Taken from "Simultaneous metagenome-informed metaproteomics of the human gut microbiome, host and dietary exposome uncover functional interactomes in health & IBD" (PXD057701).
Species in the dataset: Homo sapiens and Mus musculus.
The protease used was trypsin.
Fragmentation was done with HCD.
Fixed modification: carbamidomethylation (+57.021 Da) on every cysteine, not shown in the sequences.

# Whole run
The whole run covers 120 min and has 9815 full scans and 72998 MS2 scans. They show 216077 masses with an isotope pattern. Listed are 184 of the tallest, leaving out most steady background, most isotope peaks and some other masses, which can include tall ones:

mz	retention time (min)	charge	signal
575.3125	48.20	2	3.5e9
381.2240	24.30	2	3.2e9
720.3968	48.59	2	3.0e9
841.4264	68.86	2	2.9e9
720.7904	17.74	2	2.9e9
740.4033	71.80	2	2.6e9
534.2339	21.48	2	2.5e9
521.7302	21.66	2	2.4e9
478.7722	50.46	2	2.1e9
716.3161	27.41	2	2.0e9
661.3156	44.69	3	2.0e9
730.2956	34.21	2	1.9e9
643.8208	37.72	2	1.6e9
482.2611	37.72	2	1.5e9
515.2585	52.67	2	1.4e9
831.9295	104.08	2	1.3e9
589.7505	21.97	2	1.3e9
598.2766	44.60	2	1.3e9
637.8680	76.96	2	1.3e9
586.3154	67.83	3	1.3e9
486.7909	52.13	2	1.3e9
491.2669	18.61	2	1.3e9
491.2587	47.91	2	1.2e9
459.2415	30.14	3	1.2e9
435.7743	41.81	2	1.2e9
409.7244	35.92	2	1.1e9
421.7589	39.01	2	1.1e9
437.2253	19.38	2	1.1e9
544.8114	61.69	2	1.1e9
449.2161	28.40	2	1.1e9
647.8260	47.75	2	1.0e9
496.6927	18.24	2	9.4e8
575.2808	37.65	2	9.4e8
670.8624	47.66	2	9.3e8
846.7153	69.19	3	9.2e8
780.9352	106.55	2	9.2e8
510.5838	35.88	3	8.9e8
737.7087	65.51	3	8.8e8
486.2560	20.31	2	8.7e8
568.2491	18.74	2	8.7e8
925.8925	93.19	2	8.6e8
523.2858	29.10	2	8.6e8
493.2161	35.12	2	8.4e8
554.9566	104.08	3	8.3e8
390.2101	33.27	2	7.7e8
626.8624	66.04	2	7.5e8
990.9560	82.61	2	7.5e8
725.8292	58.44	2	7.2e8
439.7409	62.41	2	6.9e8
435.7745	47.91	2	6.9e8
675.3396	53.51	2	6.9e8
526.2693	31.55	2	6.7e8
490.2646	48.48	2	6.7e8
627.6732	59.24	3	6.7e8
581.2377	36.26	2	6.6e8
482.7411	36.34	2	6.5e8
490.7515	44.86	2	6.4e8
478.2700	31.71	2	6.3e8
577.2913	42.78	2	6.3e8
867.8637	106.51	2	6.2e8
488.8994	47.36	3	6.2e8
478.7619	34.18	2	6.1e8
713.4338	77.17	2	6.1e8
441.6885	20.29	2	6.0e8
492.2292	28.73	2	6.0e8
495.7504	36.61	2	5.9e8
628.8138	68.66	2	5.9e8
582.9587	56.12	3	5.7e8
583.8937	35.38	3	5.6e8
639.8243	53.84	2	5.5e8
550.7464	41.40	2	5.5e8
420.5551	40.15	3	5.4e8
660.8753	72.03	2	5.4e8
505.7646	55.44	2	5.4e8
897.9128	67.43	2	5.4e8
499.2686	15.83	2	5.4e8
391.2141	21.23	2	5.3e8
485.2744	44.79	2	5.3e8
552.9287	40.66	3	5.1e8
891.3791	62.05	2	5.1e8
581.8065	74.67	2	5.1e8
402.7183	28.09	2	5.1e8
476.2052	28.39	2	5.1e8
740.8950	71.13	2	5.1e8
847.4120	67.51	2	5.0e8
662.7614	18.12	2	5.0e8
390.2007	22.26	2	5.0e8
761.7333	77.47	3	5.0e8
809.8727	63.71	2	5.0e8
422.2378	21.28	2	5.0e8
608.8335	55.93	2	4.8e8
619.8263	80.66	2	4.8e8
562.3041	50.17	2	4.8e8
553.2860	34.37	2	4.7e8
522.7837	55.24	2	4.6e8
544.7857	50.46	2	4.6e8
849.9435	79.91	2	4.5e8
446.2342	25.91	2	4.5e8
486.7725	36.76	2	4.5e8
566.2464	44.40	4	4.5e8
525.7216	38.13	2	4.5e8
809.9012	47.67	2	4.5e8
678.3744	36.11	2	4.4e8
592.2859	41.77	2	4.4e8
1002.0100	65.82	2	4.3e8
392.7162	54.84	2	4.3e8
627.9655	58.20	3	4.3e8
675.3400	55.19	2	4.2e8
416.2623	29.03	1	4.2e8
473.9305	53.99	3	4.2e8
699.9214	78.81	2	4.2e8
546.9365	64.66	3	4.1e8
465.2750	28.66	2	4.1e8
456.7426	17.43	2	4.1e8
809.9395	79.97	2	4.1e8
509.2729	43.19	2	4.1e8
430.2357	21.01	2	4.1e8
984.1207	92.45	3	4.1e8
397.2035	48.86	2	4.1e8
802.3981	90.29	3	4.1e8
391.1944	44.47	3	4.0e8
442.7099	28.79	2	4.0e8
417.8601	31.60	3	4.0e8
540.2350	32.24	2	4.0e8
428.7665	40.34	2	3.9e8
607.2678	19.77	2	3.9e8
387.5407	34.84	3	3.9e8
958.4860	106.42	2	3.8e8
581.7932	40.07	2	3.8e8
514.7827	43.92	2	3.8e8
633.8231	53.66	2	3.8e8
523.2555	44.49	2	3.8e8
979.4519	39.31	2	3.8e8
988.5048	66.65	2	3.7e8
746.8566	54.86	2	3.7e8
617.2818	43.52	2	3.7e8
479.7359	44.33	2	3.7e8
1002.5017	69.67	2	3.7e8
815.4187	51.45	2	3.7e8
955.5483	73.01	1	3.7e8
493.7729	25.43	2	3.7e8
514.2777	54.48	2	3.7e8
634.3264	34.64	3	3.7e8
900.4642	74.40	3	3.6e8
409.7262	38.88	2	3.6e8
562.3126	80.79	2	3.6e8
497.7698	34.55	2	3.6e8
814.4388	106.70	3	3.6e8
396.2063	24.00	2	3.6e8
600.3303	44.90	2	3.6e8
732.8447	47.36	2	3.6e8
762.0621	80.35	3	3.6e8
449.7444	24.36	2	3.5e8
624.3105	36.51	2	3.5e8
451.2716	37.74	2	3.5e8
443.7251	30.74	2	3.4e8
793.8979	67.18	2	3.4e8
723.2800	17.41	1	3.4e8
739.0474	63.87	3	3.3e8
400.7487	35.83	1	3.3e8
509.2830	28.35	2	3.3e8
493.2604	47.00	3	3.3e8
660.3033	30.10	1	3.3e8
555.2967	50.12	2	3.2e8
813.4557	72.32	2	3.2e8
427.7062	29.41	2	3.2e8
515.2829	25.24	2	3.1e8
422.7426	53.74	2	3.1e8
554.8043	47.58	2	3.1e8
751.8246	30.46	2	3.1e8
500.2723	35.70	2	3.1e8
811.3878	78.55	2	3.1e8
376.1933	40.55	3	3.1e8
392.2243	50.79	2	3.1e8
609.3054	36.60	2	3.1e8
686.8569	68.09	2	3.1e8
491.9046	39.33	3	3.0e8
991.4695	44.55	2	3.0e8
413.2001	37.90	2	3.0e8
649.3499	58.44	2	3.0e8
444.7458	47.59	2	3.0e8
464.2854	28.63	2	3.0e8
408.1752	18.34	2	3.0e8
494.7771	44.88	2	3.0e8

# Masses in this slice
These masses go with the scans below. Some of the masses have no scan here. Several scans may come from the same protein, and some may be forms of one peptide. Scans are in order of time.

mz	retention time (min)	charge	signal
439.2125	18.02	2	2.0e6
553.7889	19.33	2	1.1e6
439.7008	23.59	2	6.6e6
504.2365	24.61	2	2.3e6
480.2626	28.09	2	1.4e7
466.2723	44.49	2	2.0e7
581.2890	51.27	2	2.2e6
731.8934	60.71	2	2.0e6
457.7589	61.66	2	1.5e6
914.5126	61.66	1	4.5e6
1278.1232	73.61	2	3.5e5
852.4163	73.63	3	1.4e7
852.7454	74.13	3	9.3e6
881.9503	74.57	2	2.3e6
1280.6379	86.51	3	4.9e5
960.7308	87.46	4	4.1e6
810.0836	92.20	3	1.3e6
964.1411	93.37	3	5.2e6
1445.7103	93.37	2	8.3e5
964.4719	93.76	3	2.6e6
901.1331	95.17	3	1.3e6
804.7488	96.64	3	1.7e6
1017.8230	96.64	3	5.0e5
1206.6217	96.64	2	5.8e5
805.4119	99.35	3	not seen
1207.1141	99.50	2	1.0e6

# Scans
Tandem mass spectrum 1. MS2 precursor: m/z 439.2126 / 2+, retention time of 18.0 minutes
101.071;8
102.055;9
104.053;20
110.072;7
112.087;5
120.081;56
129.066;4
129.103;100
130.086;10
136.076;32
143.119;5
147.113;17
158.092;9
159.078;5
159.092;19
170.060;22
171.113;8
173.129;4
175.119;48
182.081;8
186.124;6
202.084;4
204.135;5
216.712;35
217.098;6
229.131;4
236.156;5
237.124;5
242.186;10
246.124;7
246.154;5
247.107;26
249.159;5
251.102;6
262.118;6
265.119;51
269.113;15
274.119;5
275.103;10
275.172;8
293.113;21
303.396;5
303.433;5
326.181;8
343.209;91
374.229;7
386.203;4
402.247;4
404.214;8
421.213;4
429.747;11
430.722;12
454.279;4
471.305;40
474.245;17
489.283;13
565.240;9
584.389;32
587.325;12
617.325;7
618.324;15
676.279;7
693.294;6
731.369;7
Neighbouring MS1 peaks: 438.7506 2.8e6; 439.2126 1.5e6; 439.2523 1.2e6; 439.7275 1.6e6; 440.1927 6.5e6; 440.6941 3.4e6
Fragment annotation: nothing assigned
Rank 1: not identified

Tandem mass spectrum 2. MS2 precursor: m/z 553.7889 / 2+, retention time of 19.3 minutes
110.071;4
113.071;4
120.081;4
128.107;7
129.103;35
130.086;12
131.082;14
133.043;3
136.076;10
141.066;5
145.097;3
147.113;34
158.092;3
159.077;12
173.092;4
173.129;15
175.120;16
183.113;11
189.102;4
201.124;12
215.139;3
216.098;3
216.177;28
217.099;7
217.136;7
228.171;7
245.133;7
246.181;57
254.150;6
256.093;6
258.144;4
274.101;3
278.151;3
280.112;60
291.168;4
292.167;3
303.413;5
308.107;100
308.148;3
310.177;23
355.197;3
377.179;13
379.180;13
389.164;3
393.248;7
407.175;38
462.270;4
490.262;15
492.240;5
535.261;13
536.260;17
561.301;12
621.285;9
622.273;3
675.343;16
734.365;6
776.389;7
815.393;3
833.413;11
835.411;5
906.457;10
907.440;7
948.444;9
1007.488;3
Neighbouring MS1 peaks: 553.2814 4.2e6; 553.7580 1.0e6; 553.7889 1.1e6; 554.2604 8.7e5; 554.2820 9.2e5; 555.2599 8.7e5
Fragment annotation:
129.103  y1-H2O
147.113  y1
173.129  a2
201.124  b2
130.086  y1-NH3
183.113  b2-H2O
906.457  y9
621.285  y6
254.150  b3-H2O
734.365  y7
835.411  y8
492.240  y5
291.168  y3
355.197  b4-H2O
1007.488  y10
Rank 1: VTATIESNSGK
Reliability: 0.99
From: Calcium-activated chloride channel regulator 4A (Clca4a, Q6Q473, Mus musculus)

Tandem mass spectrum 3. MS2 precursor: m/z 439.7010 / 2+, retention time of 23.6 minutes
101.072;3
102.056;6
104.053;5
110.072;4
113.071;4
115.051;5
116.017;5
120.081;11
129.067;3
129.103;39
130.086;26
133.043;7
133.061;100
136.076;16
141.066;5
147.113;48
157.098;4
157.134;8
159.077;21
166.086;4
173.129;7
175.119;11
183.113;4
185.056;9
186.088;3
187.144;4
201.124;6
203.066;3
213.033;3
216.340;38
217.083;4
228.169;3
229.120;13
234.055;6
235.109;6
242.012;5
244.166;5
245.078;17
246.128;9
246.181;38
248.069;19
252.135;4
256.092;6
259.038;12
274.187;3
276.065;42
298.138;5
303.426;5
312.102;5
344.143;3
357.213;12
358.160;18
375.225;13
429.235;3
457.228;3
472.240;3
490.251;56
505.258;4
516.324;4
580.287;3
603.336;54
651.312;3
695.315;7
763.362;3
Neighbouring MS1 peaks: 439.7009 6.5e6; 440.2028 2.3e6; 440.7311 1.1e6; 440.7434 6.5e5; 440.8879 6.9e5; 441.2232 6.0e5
Fragment annotation:
490.251  y4
603.336  y5
147.113  y1
276.065  b2
129.103  y1-H2O
246.181  y2
130.086  y1-NH3
248.069  a2
358.160  internal IDE
375.225  y3
357.213  y3-H2O
133.043  imm. C(cam)
102.056  imm. E
344.143  internal DEV
457.228  internal IDEV
763.362  y6
228.169  y2-H2O
472.240  y4-H2O
Rank 1: DCIDEVK
Reliability: 0.99
From: Calcium-activated chloride channel regulator 4A (Clca4a, Q6Q473, Mus musculus)

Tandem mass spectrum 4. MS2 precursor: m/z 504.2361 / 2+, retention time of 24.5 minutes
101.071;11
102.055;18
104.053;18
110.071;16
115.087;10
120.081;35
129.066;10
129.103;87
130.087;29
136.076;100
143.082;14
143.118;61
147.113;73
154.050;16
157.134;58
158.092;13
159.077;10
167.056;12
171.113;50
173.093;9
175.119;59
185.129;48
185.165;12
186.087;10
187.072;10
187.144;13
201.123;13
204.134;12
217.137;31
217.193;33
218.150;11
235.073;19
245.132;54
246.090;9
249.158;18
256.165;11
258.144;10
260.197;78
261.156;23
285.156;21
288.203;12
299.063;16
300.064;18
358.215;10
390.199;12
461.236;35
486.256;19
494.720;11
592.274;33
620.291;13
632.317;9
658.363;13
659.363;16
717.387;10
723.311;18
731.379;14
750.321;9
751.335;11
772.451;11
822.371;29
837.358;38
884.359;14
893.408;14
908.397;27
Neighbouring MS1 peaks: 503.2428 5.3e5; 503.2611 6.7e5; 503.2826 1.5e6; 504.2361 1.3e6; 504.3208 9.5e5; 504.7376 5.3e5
Fragment annotation:
129.103  y1-H2O
147.113  y1
143.118  a2
171.113  b2
837.358  y8
461.236  y5
592.274  y6
130.087  y1-NH3
908.397  y9
261.156  y3
285.156  b3
723.311  y7
102.055  imm. E
104.053  imm. M
390.199  y4
204.134  y2
Rank 1: VANMMAEGGK
Reliability: 0.99
From: Phospholipase B-like 1 (Plbd1, Q8VCI0, Mus musculus)

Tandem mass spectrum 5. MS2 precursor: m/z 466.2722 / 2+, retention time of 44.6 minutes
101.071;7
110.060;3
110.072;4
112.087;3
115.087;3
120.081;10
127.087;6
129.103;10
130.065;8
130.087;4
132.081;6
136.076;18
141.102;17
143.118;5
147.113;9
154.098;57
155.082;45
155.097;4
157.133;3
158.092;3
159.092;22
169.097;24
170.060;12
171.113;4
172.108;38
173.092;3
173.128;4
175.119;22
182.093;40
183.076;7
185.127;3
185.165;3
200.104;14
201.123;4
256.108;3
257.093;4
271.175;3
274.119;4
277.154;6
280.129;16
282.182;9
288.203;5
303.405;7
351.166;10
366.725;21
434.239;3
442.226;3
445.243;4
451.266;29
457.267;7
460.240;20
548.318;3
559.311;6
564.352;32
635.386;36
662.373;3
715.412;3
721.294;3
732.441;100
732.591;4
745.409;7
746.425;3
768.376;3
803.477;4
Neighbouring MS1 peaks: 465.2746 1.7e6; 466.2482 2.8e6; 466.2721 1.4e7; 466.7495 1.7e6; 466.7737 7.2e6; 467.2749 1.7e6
Fragment annotation:
732.441  y6
182.093  b2-H2O
172.108  a2
635.386  y5
564.352  y4
451.266  y3
169.097  internal AP
175.119  y1
366.725  y6(2+)
136.076  imm. Y
141.102  internal AP-CO
280.129  b3-NH3
200.104  b2
351.166  b4-NH3
282.182  internal PAI
183.076  b2-NH3
457.267  precursor-H2O(2+)
101.071  a1
277.154  internal IY
288.203  y2
803.477  y7
445.243  internal PAIY
157.133  internal AI-CO
158.092  y1-NH3
715.412  y6-NH3
434.239  y3-NH3
271.175  y2-NH3
112.087  imm. R-NH3
185.127  internal AI
Rank 1: QAPAIYLR
Reliability: 0.99
From: Calcium-activated chloride channel regulator 4A (Clca4a, Q6Q473, Mus musculus)

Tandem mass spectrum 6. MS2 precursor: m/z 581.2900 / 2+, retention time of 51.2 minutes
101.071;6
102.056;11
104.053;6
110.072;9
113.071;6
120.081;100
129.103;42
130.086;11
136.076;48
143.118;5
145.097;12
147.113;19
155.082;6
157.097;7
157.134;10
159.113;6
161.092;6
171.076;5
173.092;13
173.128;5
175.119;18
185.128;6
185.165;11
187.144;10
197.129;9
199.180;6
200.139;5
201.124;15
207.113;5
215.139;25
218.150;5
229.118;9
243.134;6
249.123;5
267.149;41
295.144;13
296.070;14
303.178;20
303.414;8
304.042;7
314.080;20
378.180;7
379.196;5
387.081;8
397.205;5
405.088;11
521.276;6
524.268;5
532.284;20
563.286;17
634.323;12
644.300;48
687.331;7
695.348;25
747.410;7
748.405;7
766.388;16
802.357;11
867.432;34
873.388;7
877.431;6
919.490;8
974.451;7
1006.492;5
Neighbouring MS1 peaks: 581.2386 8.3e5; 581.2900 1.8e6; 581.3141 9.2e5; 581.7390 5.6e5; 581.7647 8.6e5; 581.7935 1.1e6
Fragment annotation:
120.081  imm. F
136.076  imm. Y
267.149  a2
867.432  y8
695.348  y6
532.284  y5
175.119  y1
766.388  y7
295.144  b2
378.180  b3-H2O
Rank 1: FFTAYSVNGR
Reliability: 0.99
From: Calcium-activated chloride channel regulator 4A (Clca4a, Q6Q473, Mus musculus)

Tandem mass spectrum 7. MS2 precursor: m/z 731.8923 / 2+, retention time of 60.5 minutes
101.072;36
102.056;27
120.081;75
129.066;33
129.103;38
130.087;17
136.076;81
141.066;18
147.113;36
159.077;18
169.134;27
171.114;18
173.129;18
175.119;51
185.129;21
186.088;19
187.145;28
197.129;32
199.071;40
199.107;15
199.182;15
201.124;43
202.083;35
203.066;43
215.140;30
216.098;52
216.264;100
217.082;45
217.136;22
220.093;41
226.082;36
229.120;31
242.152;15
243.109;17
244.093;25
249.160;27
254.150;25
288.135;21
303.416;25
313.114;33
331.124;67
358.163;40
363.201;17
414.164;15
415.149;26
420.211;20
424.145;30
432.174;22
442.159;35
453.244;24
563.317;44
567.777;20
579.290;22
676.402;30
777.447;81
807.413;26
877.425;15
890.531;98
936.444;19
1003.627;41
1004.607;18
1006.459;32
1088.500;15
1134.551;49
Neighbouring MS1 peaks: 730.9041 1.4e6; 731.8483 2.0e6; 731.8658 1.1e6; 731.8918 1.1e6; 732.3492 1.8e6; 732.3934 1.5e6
Fragment annotation:
890.531  y8
777.447  y7
331.124  b3
216.098  a2
175.119  y1
563.317  y5
1003.627  y9
226.082  b2-H2O
442.159  b4-H2O
313.114  b3-H2O
676.402  y6
102.056  a1
244.093  b2
363.201  y3
Rank 1: ENSEILTITVTSR
Reliability: 0.99
From: Calcium-activated chloride channel regulator 4A (Clca4a, Q6Q473, Mus musculus)

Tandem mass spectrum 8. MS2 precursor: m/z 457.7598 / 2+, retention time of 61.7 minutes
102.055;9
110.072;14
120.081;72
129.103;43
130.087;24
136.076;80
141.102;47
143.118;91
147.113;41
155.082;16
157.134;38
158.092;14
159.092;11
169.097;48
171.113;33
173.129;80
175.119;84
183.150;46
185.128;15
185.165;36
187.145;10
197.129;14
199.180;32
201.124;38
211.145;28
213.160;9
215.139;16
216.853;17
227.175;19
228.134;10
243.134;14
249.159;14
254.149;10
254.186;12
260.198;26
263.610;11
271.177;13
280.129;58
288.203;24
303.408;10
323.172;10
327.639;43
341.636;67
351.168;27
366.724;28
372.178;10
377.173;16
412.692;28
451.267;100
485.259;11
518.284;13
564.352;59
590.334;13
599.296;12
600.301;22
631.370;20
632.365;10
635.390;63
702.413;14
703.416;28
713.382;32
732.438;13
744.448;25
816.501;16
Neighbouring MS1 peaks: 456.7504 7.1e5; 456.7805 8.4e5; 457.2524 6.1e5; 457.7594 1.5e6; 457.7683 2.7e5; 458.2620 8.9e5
Compared with scan 5, this peptide measures about 17.02 Da lighter. Shared peaks include scan 5's y1, y2, y3, y4, y5, y6 and y6(2+).
Fragment annotation:
451.267  y3
175.119  y1
136.076  imm. Y
635.390  y5
564.352  y4
280.129  b3
366.724  y6(2+)
351.168  b4
288.203  y2
155.082  a2
158.092  y1-NH3
732.438  y6
271.177  y2-NH3
323.172  a4
Rank 1: [Gln->pyro-Glu]-QAPAIYLR
Reliability: 0.99
From: Calcium-activated chloride channel regulator 4A (Clca4a, Q6Q473, Mus musculus)

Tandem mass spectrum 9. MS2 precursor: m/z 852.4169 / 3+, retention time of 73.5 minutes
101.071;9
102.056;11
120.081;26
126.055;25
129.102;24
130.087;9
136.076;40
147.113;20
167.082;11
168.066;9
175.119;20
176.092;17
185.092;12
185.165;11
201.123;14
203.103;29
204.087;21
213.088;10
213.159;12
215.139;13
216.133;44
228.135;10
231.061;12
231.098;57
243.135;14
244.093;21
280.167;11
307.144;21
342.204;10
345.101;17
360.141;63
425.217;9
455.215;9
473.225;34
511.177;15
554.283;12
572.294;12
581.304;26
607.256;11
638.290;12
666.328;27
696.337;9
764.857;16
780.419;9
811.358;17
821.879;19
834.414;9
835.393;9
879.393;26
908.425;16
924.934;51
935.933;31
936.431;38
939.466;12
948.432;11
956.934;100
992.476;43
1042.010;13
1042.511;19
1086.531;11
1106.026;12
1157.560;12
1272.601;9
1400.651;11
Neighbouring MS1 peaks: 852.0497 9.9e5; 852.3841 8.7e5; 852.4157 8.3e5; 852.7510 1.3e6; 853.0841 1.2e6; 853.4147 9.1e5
Fragment annotation:
360.141  b3
231.098  b2
992.476  y19(2+)
136.076  imm. Y
936.431  y18(2+) M+1
473.225  b4
935.933  y18(2+)
203.103  a2
879.393  y17(2+)
581.304  y5
120.081  imm. F
244.093  internal GAD
175.119  y1
1042.511  y20(2+) M+1
821.879  y16(2+)
811.358  y7
764.857  y15(2+)
243.135  internal EL
1042.010  y20(2+)
215.139  internal EL-CO
1157.560  y10
554.283  b5-H2O
231.061  internal DD
572.294  b5
213.159  internal LV
1400.651  y13
185.165  internal LV-CO
1086.531  y9
102.056  imm. E
213.088  b2-H2O
342.204  internal ELV
425.217  y3
696.337  y6
455.215  b4-H2O
Rank 1: TEELVLLDNGAGADAFKDDGVYSR
Reliability: 0.99
From: Calcium-activated chloride channel regulator 4A (Clca4a, Q6Q473, Mus musculus)

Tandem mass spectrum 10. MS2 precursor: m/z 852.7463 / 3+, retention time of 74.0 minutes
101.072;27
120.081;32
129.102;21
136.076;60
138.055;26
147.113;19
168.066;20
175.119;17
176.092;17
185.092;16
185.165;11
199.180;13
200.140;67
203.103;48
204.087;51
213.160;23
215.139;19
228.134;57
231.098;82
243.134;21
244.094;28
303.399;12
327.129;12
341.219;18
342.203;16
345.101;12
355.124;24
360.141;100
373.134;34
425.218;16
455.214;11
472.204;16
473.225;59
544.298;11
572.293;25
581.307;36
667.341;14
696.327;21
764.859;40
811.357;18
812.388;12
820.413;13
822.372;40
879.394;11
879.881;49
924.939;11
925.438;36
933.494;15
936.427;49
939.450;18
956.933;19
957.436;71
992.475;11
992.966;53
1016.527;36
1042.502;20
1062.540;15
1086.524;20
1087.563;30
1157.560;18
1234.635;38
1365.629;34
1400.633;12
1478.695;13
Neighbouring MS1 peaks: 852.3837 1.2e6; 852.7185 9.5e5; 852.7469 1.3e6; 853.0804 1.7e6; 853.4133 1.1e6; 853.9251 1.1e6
Against scan 9, this peptide measures about 0.99 Da heavier. The peaks in common include scan 9's y3, y5, y6, y7, y9, y10, y13 and y15(2+). Shifted by that mass, divided by the ion's charge: scan 9's y16(2+) to 822.372, y17(2+) to 879.881, y18(2+) to 936.427, y19(2+) to 992.966, y20(2+) to 1042.502.
Fragment annotation:
360.141  b3
231.098  b2
136.076  imm. Y
473.225  b4
992.966  y19(2+)
936.427  y18(2+)
879.881  y17(2+)
203.103  a2
764.859  y15(2+)
822.372  y16(2+)
581.307  y5
120.081  imm. F
244.094  internal N[Deamidated]GA
572.293  b5
213.160  internal LV
696.327  y6
243.134  internal EL
1086.524  y9
1042.502  y20(2+)
215.139  internal EL-CO
811.357  y7
1157.560  y10
939.450  y8
175.119  y1
425.218  y3
342.203  internal ELV
1400.633  y13
185.165  internal LV-CO
455.214  b4-H2O
544.298  a5
Rank 1: TEELVLLDN[Deamidated]GAGADAFKDDGVYSR
Reliability: 0.98
From: Calcium-activated chloride channel regulator 4A (Clca4a, Q6Q473, Mus musculus)

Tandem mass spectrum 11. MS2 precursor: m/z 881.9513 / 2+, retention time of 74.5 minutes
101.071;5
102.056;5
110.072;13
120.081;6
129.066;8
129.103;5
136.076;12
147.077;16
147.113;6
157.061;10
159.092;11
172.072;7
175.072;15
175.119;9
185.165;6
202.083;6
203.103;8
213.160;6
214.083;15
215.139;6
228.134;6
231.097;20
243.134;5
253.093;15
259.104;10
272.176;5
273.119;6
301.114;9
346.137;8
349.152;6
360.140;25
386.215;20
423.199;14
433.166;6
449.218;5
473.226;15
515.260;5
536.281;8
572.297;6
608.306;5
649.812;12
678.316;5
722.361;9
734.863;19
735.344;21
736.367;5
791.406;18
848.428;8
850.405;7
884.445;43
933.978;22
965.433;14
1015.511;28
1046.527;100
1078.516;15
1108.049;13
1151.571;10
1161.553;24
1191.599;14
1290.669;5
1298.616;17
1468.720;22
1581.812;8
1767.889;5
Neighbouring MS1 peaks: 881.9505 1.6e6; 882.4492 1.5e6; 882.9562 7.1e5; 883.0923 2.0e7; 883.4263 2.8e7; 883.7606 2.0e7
Relative to scan 9, this peptide measures about 792.34 Da lighter. Recurring here: scan 9's b2, b3, b4 and b5. Moved by the same mass: that scan's y13 to 608.306 (y6 here).
Fragment annotation:
360.140  b3
231.097  b2
473.226  b4
1078.516  y11
965.433  y10
1191.599  y12
203.103  a2
850.405  y9
147.113  y1
572.297  b5
120.081  imm. F
1290.669  y13
608.306  y6
736.367  y8
102.056  imm. E
129.103  y1-H2O
Rank 1: TEELVLLDNGAGADAFK
Reliability: 0.99
From: Calcium-activated chloride channel regulator 4A (Clca4a, Q6Q473, Mus musculus)

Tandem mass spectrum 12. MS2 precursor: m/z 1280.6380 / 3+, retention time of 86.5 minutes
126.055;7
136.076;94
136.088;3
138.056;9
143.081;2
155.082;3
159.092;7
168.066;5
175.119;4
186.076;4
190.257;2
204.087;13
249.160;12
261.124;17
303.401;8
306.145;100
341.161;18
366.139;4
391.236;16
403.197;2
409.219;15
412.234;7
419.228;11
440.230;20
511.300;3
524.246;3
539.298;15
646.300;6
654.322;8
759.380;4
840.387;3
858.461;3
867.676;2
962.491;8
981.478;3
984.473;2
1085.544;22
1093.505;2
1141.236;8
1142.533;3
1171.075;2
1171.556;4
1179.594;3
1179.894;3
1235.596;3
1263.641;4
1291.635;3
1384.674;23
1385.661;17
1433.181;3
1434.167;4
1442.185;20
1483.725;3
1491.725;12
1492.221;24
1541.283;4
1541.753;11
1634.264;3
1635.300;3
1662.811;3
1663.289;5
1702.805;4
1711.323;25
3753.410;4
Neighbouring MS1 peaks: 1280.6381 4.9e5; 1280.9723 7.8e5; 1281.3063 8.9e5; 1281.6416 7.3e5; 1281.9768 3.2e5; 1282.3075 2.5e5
Fragment annotation:
306.145  b3
136.076  imm. Y
1711.323  y31(2+)
1492.221  y27(2+) M+1
1384.674  y25(2+)
1085.544  y19(2+)
440.230  internal PGWV
1442.185  y26(2+)
341.161  internal PGW
391.236  a4
539.298  internal PGWVV
409.219  y3
1491.725  y27(2+)
419.228  b4
962.491  y8
654.322  internal PGWVVD
159.092  imm. W
175.119  y1
1702.805  y31-NH3(2+)
759.380  b7
1662.811  y30(2+)
1433.181  y26-H2O(2+)
524.246  y4
858.461  b8
1291.635  y23(2+)
155.082  internal PG
143.081  b2
1171.075  y21(2+)
Rank 1: AAYIPGWVVDGEIQGNPPRPETTEATQPVLEDFSR
Reliability: 0.90
From: Calcium-activated chloride channel regulator 4A (Clca4a, Q6Q473, Mus musculus) (or a close relative)

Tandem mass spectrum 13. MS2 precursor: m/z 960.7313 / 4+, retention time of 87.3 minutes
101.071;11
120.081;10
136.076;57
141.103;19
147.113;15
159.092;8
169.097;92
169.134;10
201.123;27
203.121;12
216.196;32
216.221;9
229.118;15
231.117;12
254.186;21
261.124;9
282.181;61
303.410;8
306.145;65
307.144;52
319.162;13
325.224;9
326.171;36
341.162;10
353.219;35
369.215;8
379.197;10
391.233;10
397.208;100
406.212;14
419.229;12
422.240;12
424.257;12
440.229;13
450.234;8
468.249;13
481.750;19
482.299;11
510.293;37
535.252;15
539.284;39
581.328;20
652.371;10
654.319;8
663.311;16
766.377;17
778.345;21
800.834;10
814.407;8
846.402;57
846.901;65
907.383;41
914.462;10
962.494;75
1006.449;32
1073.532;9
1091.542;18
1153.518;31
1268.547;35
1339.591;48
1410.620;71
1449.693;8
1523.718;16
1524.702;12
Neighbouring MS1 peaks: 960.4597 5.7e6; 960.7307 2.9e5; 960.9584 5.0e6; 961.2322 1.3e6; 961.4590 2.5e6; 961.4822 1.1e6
The same neutral mass as scan 12, at another charge. The peaks in common include scan 12's b3, b4 and y8.
Fragment annotation:
962.494  y8
306.145  b3
136.076  imm. Y
481.750  y8(2+)
766.377  y6
419.229  b4
101.071  imm. Q
391.233  a4
120.081  imm. F
1073.532  y9-NH3
159.092  imm. W
Rank 1: AAYIPGWVVDGEIQGNPPRPETTEATQPVLEDFSR
Reliability: 0.60
Also possible: other [0.40]
From: Calcium-activated chloride channel regulator 4A (Clca4a, Q6Q473, Mus musculus) (or a close relative), if the peptide is right

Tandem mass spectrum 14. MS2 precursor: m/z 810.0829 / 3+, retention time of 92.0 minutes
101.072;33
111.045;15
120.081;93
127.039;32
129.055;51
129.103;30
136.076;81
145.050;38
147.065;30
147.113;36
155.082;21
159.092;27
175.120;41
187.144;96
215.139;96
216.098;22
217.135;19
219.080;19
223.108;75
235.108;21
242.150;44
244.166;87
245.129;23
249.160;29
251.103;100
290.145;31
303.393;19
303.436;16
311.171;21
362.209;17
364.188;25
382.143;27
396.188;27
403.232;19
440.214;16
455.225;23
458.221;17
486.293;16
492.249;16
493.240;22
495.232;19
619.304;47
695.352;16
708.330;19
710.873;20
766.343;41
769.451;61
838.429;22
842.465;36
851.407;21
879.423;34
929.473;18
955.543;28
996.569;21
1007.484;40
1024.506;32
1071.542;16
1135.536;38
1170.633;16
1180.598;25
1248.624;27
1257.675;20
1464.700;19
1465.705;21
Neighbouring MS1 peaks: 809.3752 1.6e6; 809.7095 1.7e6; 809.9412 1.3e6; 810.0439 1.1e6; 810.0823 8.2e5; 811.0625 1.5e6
Fragment annotation:
136.076  imm. Y
1007.484  y8-NH3
147.113  y1
101.072  imm. Q
1024.506  y8
129.103  y1-H2O
382.143  b3
159.092  imm. W
1248.624  b12
1180.598  y10
838.429  y7
155.082  b2-CH4SO
219.080  b2
Rank 1: M[Oxidation]AYLSIPGTAQVGVWTYNLEAK
Reliability: 0.90
From: Calcium-activated chloride channel regulator 4A (Clca4a, Q6Q473, Mus musculus)
Probably mixed in: TLFSSQIEELNLPK [z=2] - b2 215.139, y2 244.166, b3 362.209, y7 842.465, y8 955.543, y10 1170.633, y11 1257.675

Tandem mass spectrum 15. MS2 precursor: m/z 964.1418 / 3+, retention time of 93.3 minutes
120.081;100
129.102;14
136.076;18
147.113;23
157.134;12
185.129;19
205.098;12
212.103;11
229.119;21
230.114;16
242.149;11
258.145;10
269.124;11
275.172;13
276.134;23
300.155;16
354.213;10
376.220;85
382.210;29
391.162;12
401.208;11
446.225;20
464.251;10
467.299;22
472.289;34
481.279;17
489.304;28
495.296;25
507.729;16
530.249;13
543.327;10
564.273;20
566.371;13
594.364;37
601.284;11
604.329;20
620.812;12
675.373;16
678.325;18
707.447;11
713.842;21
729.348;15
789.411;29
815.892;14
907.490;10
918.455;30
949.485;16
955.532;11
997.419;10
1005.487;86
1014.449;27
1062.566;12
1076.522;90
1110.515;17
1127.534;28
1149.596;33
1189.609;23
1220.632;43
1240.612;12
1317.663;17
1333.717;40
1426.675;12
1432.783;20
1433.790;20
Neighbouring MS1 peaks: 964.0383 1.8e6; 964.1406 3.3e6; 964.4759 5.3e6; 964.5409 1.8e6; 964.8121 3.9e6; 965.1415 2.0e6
Fragment annotation:
120.081  imm. F
1076.522  y10
1005.487  y9
376.220  y3
918.455  y8
789.411  y7
489.304  y4
1127.534  b11
1014.449  b10
147.113  y1
276.134  internal AFG
1189.609  y11
229.119  internal ID
604.329  y5
185.129  b2
1110.515  b11-NH3
1317.663  y13
300.155  internal IDA
230.114  internal TQ
675.373  y6
729.348  b7
129.102  y1-H2O
275.172  y2
530.249  b5
391.162  internal DAFG
205.098  internal FG
1426.675  b14
157.134  a2
1240.612  b12
601.284  b6
212.103  internal TQ-H2O
242.149  internal GAL
401.208  b4
258.145  y2-NH3
997.419  b10-NH3
Rank 1: LATDEAQNNGLIDAFGALASENADITQK
Reliability: 0.99
From: Calcium-activated chloride channel regulator 4A (Clca4a, Q6Q473, Mus musculus)
Probably mixed in: LPNGLVIASLENYAPLSR [z=2] - b4 382.210, y4 472.289, b5 495.296, y5 543.327, b6 594.364, b7 707.447, y9 1062.566, y10 1149.596, y11 1220.632, y12 1333.717, y13 1432.783

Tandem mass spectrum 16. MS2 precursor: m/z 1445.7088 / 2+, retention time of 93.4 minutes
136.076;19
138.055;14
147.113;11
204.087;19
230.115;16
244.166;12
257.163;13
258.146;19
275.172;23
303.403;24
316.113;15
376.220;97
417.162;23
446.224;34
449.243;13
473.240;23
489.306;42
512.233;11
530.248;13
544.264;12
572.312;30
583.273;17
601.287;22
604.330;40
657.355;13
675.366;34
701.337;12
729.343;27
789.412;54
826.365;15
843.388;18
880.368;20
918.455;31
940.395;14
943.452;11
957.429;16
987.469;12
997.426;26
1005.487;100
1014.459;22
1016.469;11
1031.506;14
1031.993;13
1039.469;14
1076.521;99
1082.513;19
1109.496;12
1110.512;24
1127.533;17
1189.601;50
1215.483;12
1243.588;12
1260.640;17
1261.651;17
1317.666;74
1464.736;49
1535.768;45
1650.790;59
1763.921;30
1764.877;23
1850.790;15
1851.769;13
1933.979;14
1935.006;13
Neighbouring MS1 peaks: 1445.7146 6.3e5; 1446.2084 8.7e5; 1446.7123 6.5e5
The same neutral mass as scan 15, at another charge and at about the same time. Shared peaks include that scan's y5, y6, y7, y8, y9, y10, y11 and y13.
Fragment annotation:
1005.487  y9
1076.521  y10
376.220  y3
1317.666  y13
1650.790  y16
789.412  y7
1189.601  y11
1464.736  y14
1535.768  y15
489.306  y4
604.330  y5
675.366  y6
918.455  y8
729.343  b7
997.426  b10-NH3
1110.512  b11-NH3
275.172  y2
417.162  internal ATDE
601.287  b6
1014.459  b10
258.146  y2-NH3
843.388  b8
1261.651  y12 M+1
583.273  b6-H2O
1127.533  b11
1260.640  y12
957.429  b9
230.115  internal TQ
826.365  b8-NH3
316.113  internal DEA
1933.979  y19
940.395  b9-NH3
257.163  y2-H2O
657.355  y6-H2O
530.248  b5
987.469  y9-H2O
512.233  b5-H2O
147.113  y1
Rank 1: LATDEAQNNGLIDAFGALASENADITQK
Reliability: 0.99
From: Calcium-activated chloride channel regulator 4A (Clca4a, Q6Q473, Mus musculus)

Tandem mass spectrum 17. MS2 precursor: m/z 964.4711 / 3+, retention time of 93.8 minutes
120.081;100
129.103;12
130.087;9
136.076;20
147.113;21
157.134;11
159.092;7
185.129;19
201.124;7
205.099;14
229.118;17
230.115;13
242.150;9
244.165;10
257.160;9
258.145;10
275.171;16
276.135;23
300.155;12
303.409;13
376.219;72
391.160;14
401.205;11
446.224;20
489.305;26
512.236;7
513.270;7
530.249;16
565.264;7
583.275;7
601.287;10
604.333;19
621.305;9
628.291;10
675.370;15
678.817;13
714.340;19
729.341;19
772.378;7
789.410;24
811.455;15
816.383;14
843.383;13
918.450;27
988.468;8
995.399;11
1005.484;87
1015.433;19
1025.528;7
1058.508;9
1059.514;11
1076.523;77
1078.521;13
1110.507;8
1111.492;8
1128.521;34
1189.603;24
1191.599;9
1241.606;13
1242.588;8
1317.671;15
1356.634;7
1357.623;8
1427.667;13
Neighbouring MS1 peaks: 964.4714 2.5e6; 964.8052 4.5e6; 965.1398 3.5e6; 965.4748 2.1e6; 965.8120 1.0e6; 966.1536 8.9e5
Relative to scan 15, this peptide measures about 0.99 Da heavier. Shared peaks include scan 15's y5, y6, y7, y8, y9, y10, y11 and y13. Shifted by that mass: that scan's b10 to 1015.433, b11 to 1128.521, b12 to 1241.606, b14 to 1427.667.
Fragment annotation:
120.081  imm. F
1005.484  y9
1076.523  y10
376.219  y3
1128.521  b11
918.450  y8
489.305  y4
1189.603  y11
789.410  y7
276.135  internal AFG
147.113  y1
604.333  y5
1015.433  b10
185.129  b2
729.341  b7
229.118  internal ID
530.249  b5
275.171  y2
1317.671  y13
675.370  y6
205.099  internal FG
391.160  internal DAFG
230.115  internal TQ
1241.606  b12
1427.667  b14
843.383  b8
129.103  y1-H2O
300.155  internal IDA
1059.514  y10-NH3
157.134  a2
401.205  b4
258.145  y2-NH3
601.287  b6
1058.508  y10-H2O
242.150  internal GAL
257.160  y2-H2O
130.087  y1-NH3
1111.492  b11-NH3
988.468  y9-NH3
1110.507  b11-H2O
772.378  y7-NH3
1356.634  b13
583.275  b6-H2O
512.236  b5-H2O
201.124  internal ID-CO
Rank 1: LATDEAQNN[Deamidated]GLIDAFGALASENADITQK
Reliability: 0.95
From: Calcium-activated chloride channel regulator 4A (Clca4a, Q6Q473, Mus musculus)

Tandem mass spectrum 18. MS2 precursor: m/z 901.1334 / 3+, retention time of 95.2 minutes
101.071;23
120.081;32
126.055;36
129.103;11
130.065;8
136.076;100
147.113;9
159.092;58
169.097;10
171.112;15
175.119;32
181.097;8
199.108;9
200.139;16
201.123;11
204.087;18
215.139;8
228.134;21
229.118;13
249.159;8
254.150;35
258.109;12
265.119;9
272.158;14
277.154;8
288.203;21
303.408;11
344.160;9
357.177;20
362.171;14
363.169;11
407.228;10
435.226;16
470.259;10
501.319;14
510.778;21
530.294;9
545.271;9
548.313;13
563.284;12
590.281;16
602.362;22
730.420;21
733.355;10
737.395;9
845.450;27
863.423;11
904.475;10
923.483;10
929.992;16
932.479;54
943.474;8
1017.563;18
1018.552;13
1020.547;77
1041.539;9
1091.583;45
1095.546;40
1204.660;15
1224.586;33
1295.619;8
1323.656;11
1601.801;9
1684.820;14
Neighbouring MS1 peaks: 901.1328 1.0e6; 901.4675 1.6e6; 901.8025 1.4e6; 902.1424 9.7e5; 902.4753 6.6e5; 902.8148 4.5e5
Fragment annotation:
136.076  imm. Y
932.479  y8
1095.546  y9
254.150  b3-H2O
1224.586  y10
175.119  y1
845.450  y7
101.071  imm. Q
602.362  y5
288.203  y2
730.420  y6
357.177  internal VEQ
1017.563  b9
590.281  internal PTYVE
435.226  b4
171.112  internal PT-CO
1684.820  y14
362.171  internal PTY
501.319  y4
272.158  b3
548.313  b5
229.118  internal VE
258.109  internal EQ
201.123  internal VE-CO
1323.656  y11
904.475  b8
407.228  a4
470.259  internal IVEQ
344.160  internal QTN
265.119  internal TY
199.108  internal PT
530.294  b5-H2O
277.154  internal LY
215.139  internal TL
249.159  internal LY-CO
181.097  internal PT-H2O
Rank 1: GTLYIVEQIPTYVEYSDQTNVLR
Reliability: 0.99
From: Phospholipase B-like 1 (Plbd1, Q8VCI0, Mus musculus)

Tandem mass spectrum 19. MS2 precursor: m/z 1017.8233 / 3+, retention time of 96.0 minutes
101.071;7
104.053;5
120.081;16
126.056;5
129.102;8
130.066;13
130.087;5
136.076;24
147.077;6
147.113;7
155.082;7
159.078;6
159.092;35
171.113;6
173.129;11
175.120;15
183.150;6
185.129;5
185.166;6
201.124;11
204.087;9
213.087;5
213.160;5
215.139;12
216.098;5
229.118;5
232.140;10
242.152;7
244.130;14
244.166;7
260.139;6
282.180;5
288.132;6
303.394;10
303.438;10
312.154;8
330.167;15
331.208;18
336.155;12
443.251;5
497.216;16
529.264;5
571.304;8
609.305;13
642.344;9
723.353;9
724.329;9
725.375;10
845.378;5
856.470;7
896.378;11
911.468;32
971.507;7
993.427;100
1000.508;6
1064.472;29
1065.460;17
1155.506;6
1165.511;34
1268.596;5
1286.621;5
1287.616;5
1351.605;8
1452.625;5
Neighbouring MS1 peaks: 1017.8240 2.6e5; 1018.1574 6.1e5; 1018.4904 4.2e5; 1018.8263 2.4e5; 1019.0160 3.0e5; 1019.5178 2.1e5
Fragment annotation:
993.427  y9
159.092  imm. W
1165.511  y11
1064.472  y10
136.076  imm. Y
331.208  y3
497.216  y9(2+)
175.120  y1
330.167  b3
609.305  y5
215.139  b2
201.124  internal IS
896.378  y8
173.129  internal IS-CO
232.140  y2
725.375  b7-H2O
724.329  y6
642.344  b6
1351.605  y12
312.154  b3-H2O
571.304  b5
101.071  imm. Q
242.152  internal LQ
155.082  internal PG
856.470  b8
971.507  b9
260.139  internal TW-CO
288.132  internal TW
1452.625  y13
1268.596  b12-H2O
229.118  internal DL
1287.616  b12 M+1
1286.621  b12
443.251  b4
Rank 1: ITDLQATLDGEEISLTWTAPGDDYDVGR
Reliability: 0.99
From: Calcium-activated chloride channel regulator 4A (Clca4a, Q6Q473, Mus musculus)

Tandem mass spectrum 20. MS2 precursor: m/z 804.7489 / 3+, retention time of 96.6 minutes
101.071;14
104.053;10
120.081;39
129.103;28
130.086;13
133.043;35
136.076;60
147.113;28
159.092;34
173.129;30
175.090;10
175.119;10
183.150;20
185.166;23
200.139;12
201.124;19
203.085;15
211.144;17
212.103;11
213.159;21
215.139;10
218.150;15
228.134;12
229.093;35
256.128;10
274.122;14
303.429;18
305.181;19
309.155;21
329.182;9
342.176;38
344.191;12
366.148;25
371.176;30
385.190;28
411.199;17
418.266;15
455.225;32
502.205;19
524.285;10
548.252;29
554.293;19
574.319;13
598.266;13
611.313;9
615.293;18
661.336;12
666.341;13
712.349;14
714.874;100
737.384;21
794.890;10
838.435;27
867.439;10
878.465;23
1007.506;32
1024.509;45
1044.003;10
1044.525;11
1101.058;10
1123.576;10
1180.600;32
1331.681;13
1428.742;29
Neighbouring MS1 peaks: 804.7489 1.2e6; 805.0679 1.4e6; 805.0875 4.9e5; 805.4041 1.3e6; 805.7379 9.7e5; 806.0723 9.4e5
Relative to scan 14, this peptide measures about 16.00 Da lighter. Recurring here: scan 14's y1, y7, y8 and y10. Shifted by that mass: scan 14's b3 to 366.148.
Fragment annotation:
136.076  imm. Y
1024.509  y8
159.092  imm. W
455.225  internal PGTAQ
1180.600  y10
548.252  b5-H2O
147.113  y1
129.103  y1-H2O
838.435  y7
366.148  b3
737.384  y6
554.293  internal PGTAQV
201.124  y2-NH3
218.150  y2
203.085  b2
101.071  imm. Q
574.319  y5
130.086  y1-NH3
200.139  y2-H2O
661.336  b6-H2O
104.053  imm. M
1123.576  y9
175.090  a2
867.439  y16(2+)
256.128  internal PGT
329.182  y3-H2O
Rank 1: MAYLSIPGTAQVGVWTYNLEAK
Reliability: 0.99
From: Calcium-activated chloride channel regulator 4A (Clca4a, Q6Q473, Mus musculus)
Probably mixed in: NNLCLPICPPNIESMEILGTK [z=3] - b2 229.093, y3 305.181, b3 342.176, y4 418.266, b4 502.205, b5 615.293, b6 712.349, y8 878.465, y9 1007.506, y12 1331.681, y13 1428.742

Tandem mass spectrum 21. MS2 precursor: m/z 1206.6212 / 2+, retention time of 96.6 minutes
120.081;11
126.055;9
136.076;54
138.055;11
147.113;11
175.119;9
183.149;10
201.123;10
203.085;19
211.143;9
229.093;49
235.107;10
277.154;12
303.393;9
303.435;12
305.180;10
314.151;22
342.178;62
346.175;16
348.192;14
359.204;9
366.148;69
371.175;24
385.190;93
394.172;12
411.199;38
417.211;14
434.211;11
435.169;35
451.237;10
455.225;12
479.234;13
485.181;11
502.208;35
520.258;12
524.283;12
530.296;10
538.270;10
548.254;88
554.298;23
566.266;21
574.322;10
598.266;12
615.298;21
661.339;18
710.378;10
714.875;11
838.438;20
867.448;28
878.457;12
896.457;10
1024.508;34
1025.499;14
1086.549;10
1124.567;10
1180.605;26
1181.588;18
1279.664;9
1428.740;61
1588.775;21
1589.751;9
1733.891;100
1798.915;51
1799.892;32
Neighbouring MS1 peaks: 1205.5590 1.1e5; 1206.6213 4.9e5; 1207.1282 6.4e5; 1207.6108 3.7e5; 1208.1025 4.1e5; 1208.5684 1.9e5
The same neutral mass as scan 20, in a different charge state and at about the same time. Shared peaks include scan 20's b2, b3, y1, y5, y7, y8, y10 and y16(2+).
Fragment annotation:
1733.891  y16
548.254  b5-H2O
366.148  b3
136.076  imm. Y
1024.508  y8
867.448  y16(2+)
1180.605  y10
554.298  internal PGTAQV
566.266  b5
838.438  y7
203.085  b2
661.339  b6-H2O
348.192  internal AYL
479.234  b4
455.225  internal PGTAQ
147.113  y1
574.322  y5
201.123  y2-NH3
451.237  a4
538.270  a5
1279.664  y11
Rank 1: MAYLSIPGTAQVGVWTYNLEAK
Reliability: 0.99
From: Calcium-activated chloride channel regulator 4A (Clca4a, Q6Q473, Mus musculus)

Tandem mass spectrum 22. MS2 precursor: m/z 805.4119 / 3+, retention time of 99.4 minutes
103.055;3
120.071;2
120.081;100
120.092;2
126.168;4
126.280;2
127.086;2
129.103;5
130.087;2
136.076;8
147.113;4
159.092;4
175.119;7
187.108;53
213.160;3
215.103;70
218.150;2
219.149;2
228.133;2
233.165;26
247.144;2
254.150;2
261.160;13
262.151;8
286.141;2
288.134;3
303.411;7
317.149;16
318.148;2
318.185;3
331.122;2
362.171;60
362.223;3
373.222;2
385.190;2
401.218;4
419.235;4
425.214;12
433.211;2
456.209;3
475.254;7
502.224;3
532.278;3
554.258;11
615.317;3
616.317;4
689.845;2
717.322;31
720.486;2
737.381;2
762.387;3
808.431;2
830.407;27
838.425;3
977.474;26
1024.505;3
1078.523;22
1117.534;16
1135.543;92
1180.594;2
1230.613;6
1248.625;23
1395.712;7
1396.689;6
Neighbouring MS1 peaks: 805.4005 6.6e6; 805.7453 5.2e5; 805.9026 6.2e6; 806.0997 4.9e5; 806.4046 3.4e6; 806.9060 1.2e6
Fragment annotation:
136.076  imm. Y
129.103  y1-H2O
159.092  imm. W
147.113  y1
1024.505  y8
838.425  y7
218.150  y2
737.381  y6
1180.594  y10
130.087  y1-NH3
Rank 1: MAYLSIPGTAEVGVWTYNLEAK with an M+1 precursor
Reliability: 0.65
Also possible: other [0.35]
From: Calcium-activated chloride channel regulator 4A (Clca4a, Q6Q473, Mus musculus) (or a close relative), if the peptide is right

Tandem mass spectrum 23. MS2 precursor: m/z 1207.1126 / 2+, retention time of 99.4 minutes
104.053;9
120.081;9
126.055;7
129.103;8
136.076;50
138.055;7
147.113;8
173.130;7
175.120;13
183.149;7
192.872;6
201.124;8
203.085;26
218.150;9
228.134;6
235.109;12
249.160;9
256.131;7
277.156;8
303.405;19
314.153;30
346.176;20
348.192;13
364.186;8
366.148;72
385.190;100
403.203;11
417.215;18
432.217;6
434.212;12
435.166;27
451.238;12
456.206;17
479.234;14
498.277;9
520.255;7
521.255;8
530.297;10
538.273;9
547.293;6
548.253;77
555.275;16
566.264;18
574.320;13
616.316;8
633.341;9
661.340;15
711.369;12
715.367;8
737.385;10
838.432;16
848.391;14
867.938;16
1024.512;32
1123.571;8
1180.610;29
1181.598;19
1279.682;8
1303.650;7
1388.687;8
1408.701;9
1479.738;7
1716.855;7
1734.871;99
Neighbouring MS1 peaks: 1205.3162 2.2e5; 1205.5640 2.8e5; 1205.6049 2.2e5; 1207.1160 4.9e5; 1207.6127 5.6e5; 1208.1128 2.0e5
Fragment annotation:
1734.871  y16
548.253  b5-H2O
366.148  b3
136.076  imm. Y
1024.512  y8
1180.610  y10
203.085  b2
346.176  internal YLS-H2O
566.264  b5
456.206  internal PGTAE
867.938  y16(2+)
838.432  y7
555.275  internal PGTAEV
661.340  b6-H2O
479.234  b4
574.320  y5
348.192  internal AYL
451.238  a4
235.109  internal AY
737.385  y6
538.273  a5
1408.701  y12
104.053  imm. M
218.150  y2
249.160  internal YL-CO
147.113  y1
1279.682  y11
201.124  y2-NH3
277.156  internal YL
129.103  y1-H2O
1123.571  y9
364.186  internal YLS
1716.855  y16-H2O
1479.738  y13
256.131  internal PGT
228.134  internal NL
Rank 1: MAYLSIPGTAEVGVWTYNLEAK
Reliability: 0.99
From: Calcium-activated chloride channel regulator 4A (Clca4a, Q6Q473, Mus musculus) (or a close relative)

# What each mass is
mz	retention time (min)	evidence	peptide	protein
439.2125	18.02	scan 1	unknown	-
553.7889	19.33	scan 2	VTATIESNSGK	Clca4a
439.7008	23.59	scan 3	DCIDEVK	Clca4a
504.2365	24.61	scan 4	VANMMAEGGK	Plbd1
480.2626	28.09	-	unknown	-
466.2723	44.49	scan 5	QAPAIYLR	Clca4a
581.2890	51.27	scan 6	FFTAYSVNGR	Clca4a
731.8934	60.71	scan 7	ENSEILTITVTSR	Clca4a
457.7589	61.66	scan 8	[Gln->pyro-Glu]-QAPAIYLR	Clca4a
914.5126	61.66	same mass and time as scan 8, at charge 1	[Gln->pyro-Glu]-QAPAIYLR	Clca4a
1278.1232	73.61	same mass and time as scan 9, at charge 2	TEELVLLDNGAGADAFKDDGVYSR	Clca4a
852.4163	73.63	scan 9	TEELVLLDNGAGADAFKDDGVYSR	Clca4a
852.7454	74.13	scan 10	TEELVLLDN[Deamidated]GAGADAFKDDGVYSR	Clca4a
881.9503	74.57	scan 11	TEELVLLDNGAGADAFK	Clca4a
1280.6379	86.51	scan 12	AAYIPGWVVDGEIQGNPPRPETTEATQPVLEDFSR	Clca4a (or a close relative)
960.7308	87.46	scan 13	AAYIPGWVVDGEIQGNPPRPETTEATQPVLEDFSR (uncertain)	Clca4a (or a close relative), if the peptide is right
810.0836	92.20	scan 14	M[Oxidation]AYLSIPGTAQVGVWTYNLEAK	Clca4a
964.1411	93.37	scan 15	LATDEAQNNGLIDAFGALASENADITQK	Clca4a
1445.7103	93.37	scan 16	LATDEAQNNGLIDAFGALASENADITQK	Clca4a
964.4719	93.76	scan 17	LATDEAQNN[Deamidated]GLIDAFGALASENADITQK	Clca4a
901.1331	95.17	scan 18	GTLYIVEQIPTYVEYSDQTNVLR	Plbd1
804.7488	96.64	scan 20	MAYLSIPGTAQVGVWTYNLEAK	Clca4a
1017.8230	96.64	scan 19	ITDLQATLDGEEISLTWTAPGDDYDVGR	Clca4a
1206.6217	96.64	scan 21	MAYLSIPGTAQVGVWTYNLEAK	Clca4a
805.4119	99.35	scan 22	MAYLSIPGTAEVGVWTYNLEAK with an M+1 precursor (uncertain)	Clca4a (or a close relative), if the peptide is right
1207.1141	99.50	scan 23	MAYLSIPGTAEVGVWTYNLEAK	Clca4a (or a close relative)

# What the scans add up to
- Scans 2, 3, 5, 6, 7, 8, 9, 10, 11, 12, 14, 15, 16, 17, 19, 20, 21 and 23: 12 peptides of Calcium-activated chloride channel regulator 4A (Clca4a, Q6Q473, Mus musculus). These scans cover residues 422-428, 460-487, 527-534, 552-586, 630-674, 699-733 and 759-786 of its 924 residues. 2 of the peptides could also come from a close relative. Scans 13 and 22 may belong here too.
- Scans 4 and 18: 2 peptides of Phospholipase B-like 1 (Plbd1, Q8VCI0, Mus musculus). These scans cover residues 329-338 and 373-395 of its 550 residues.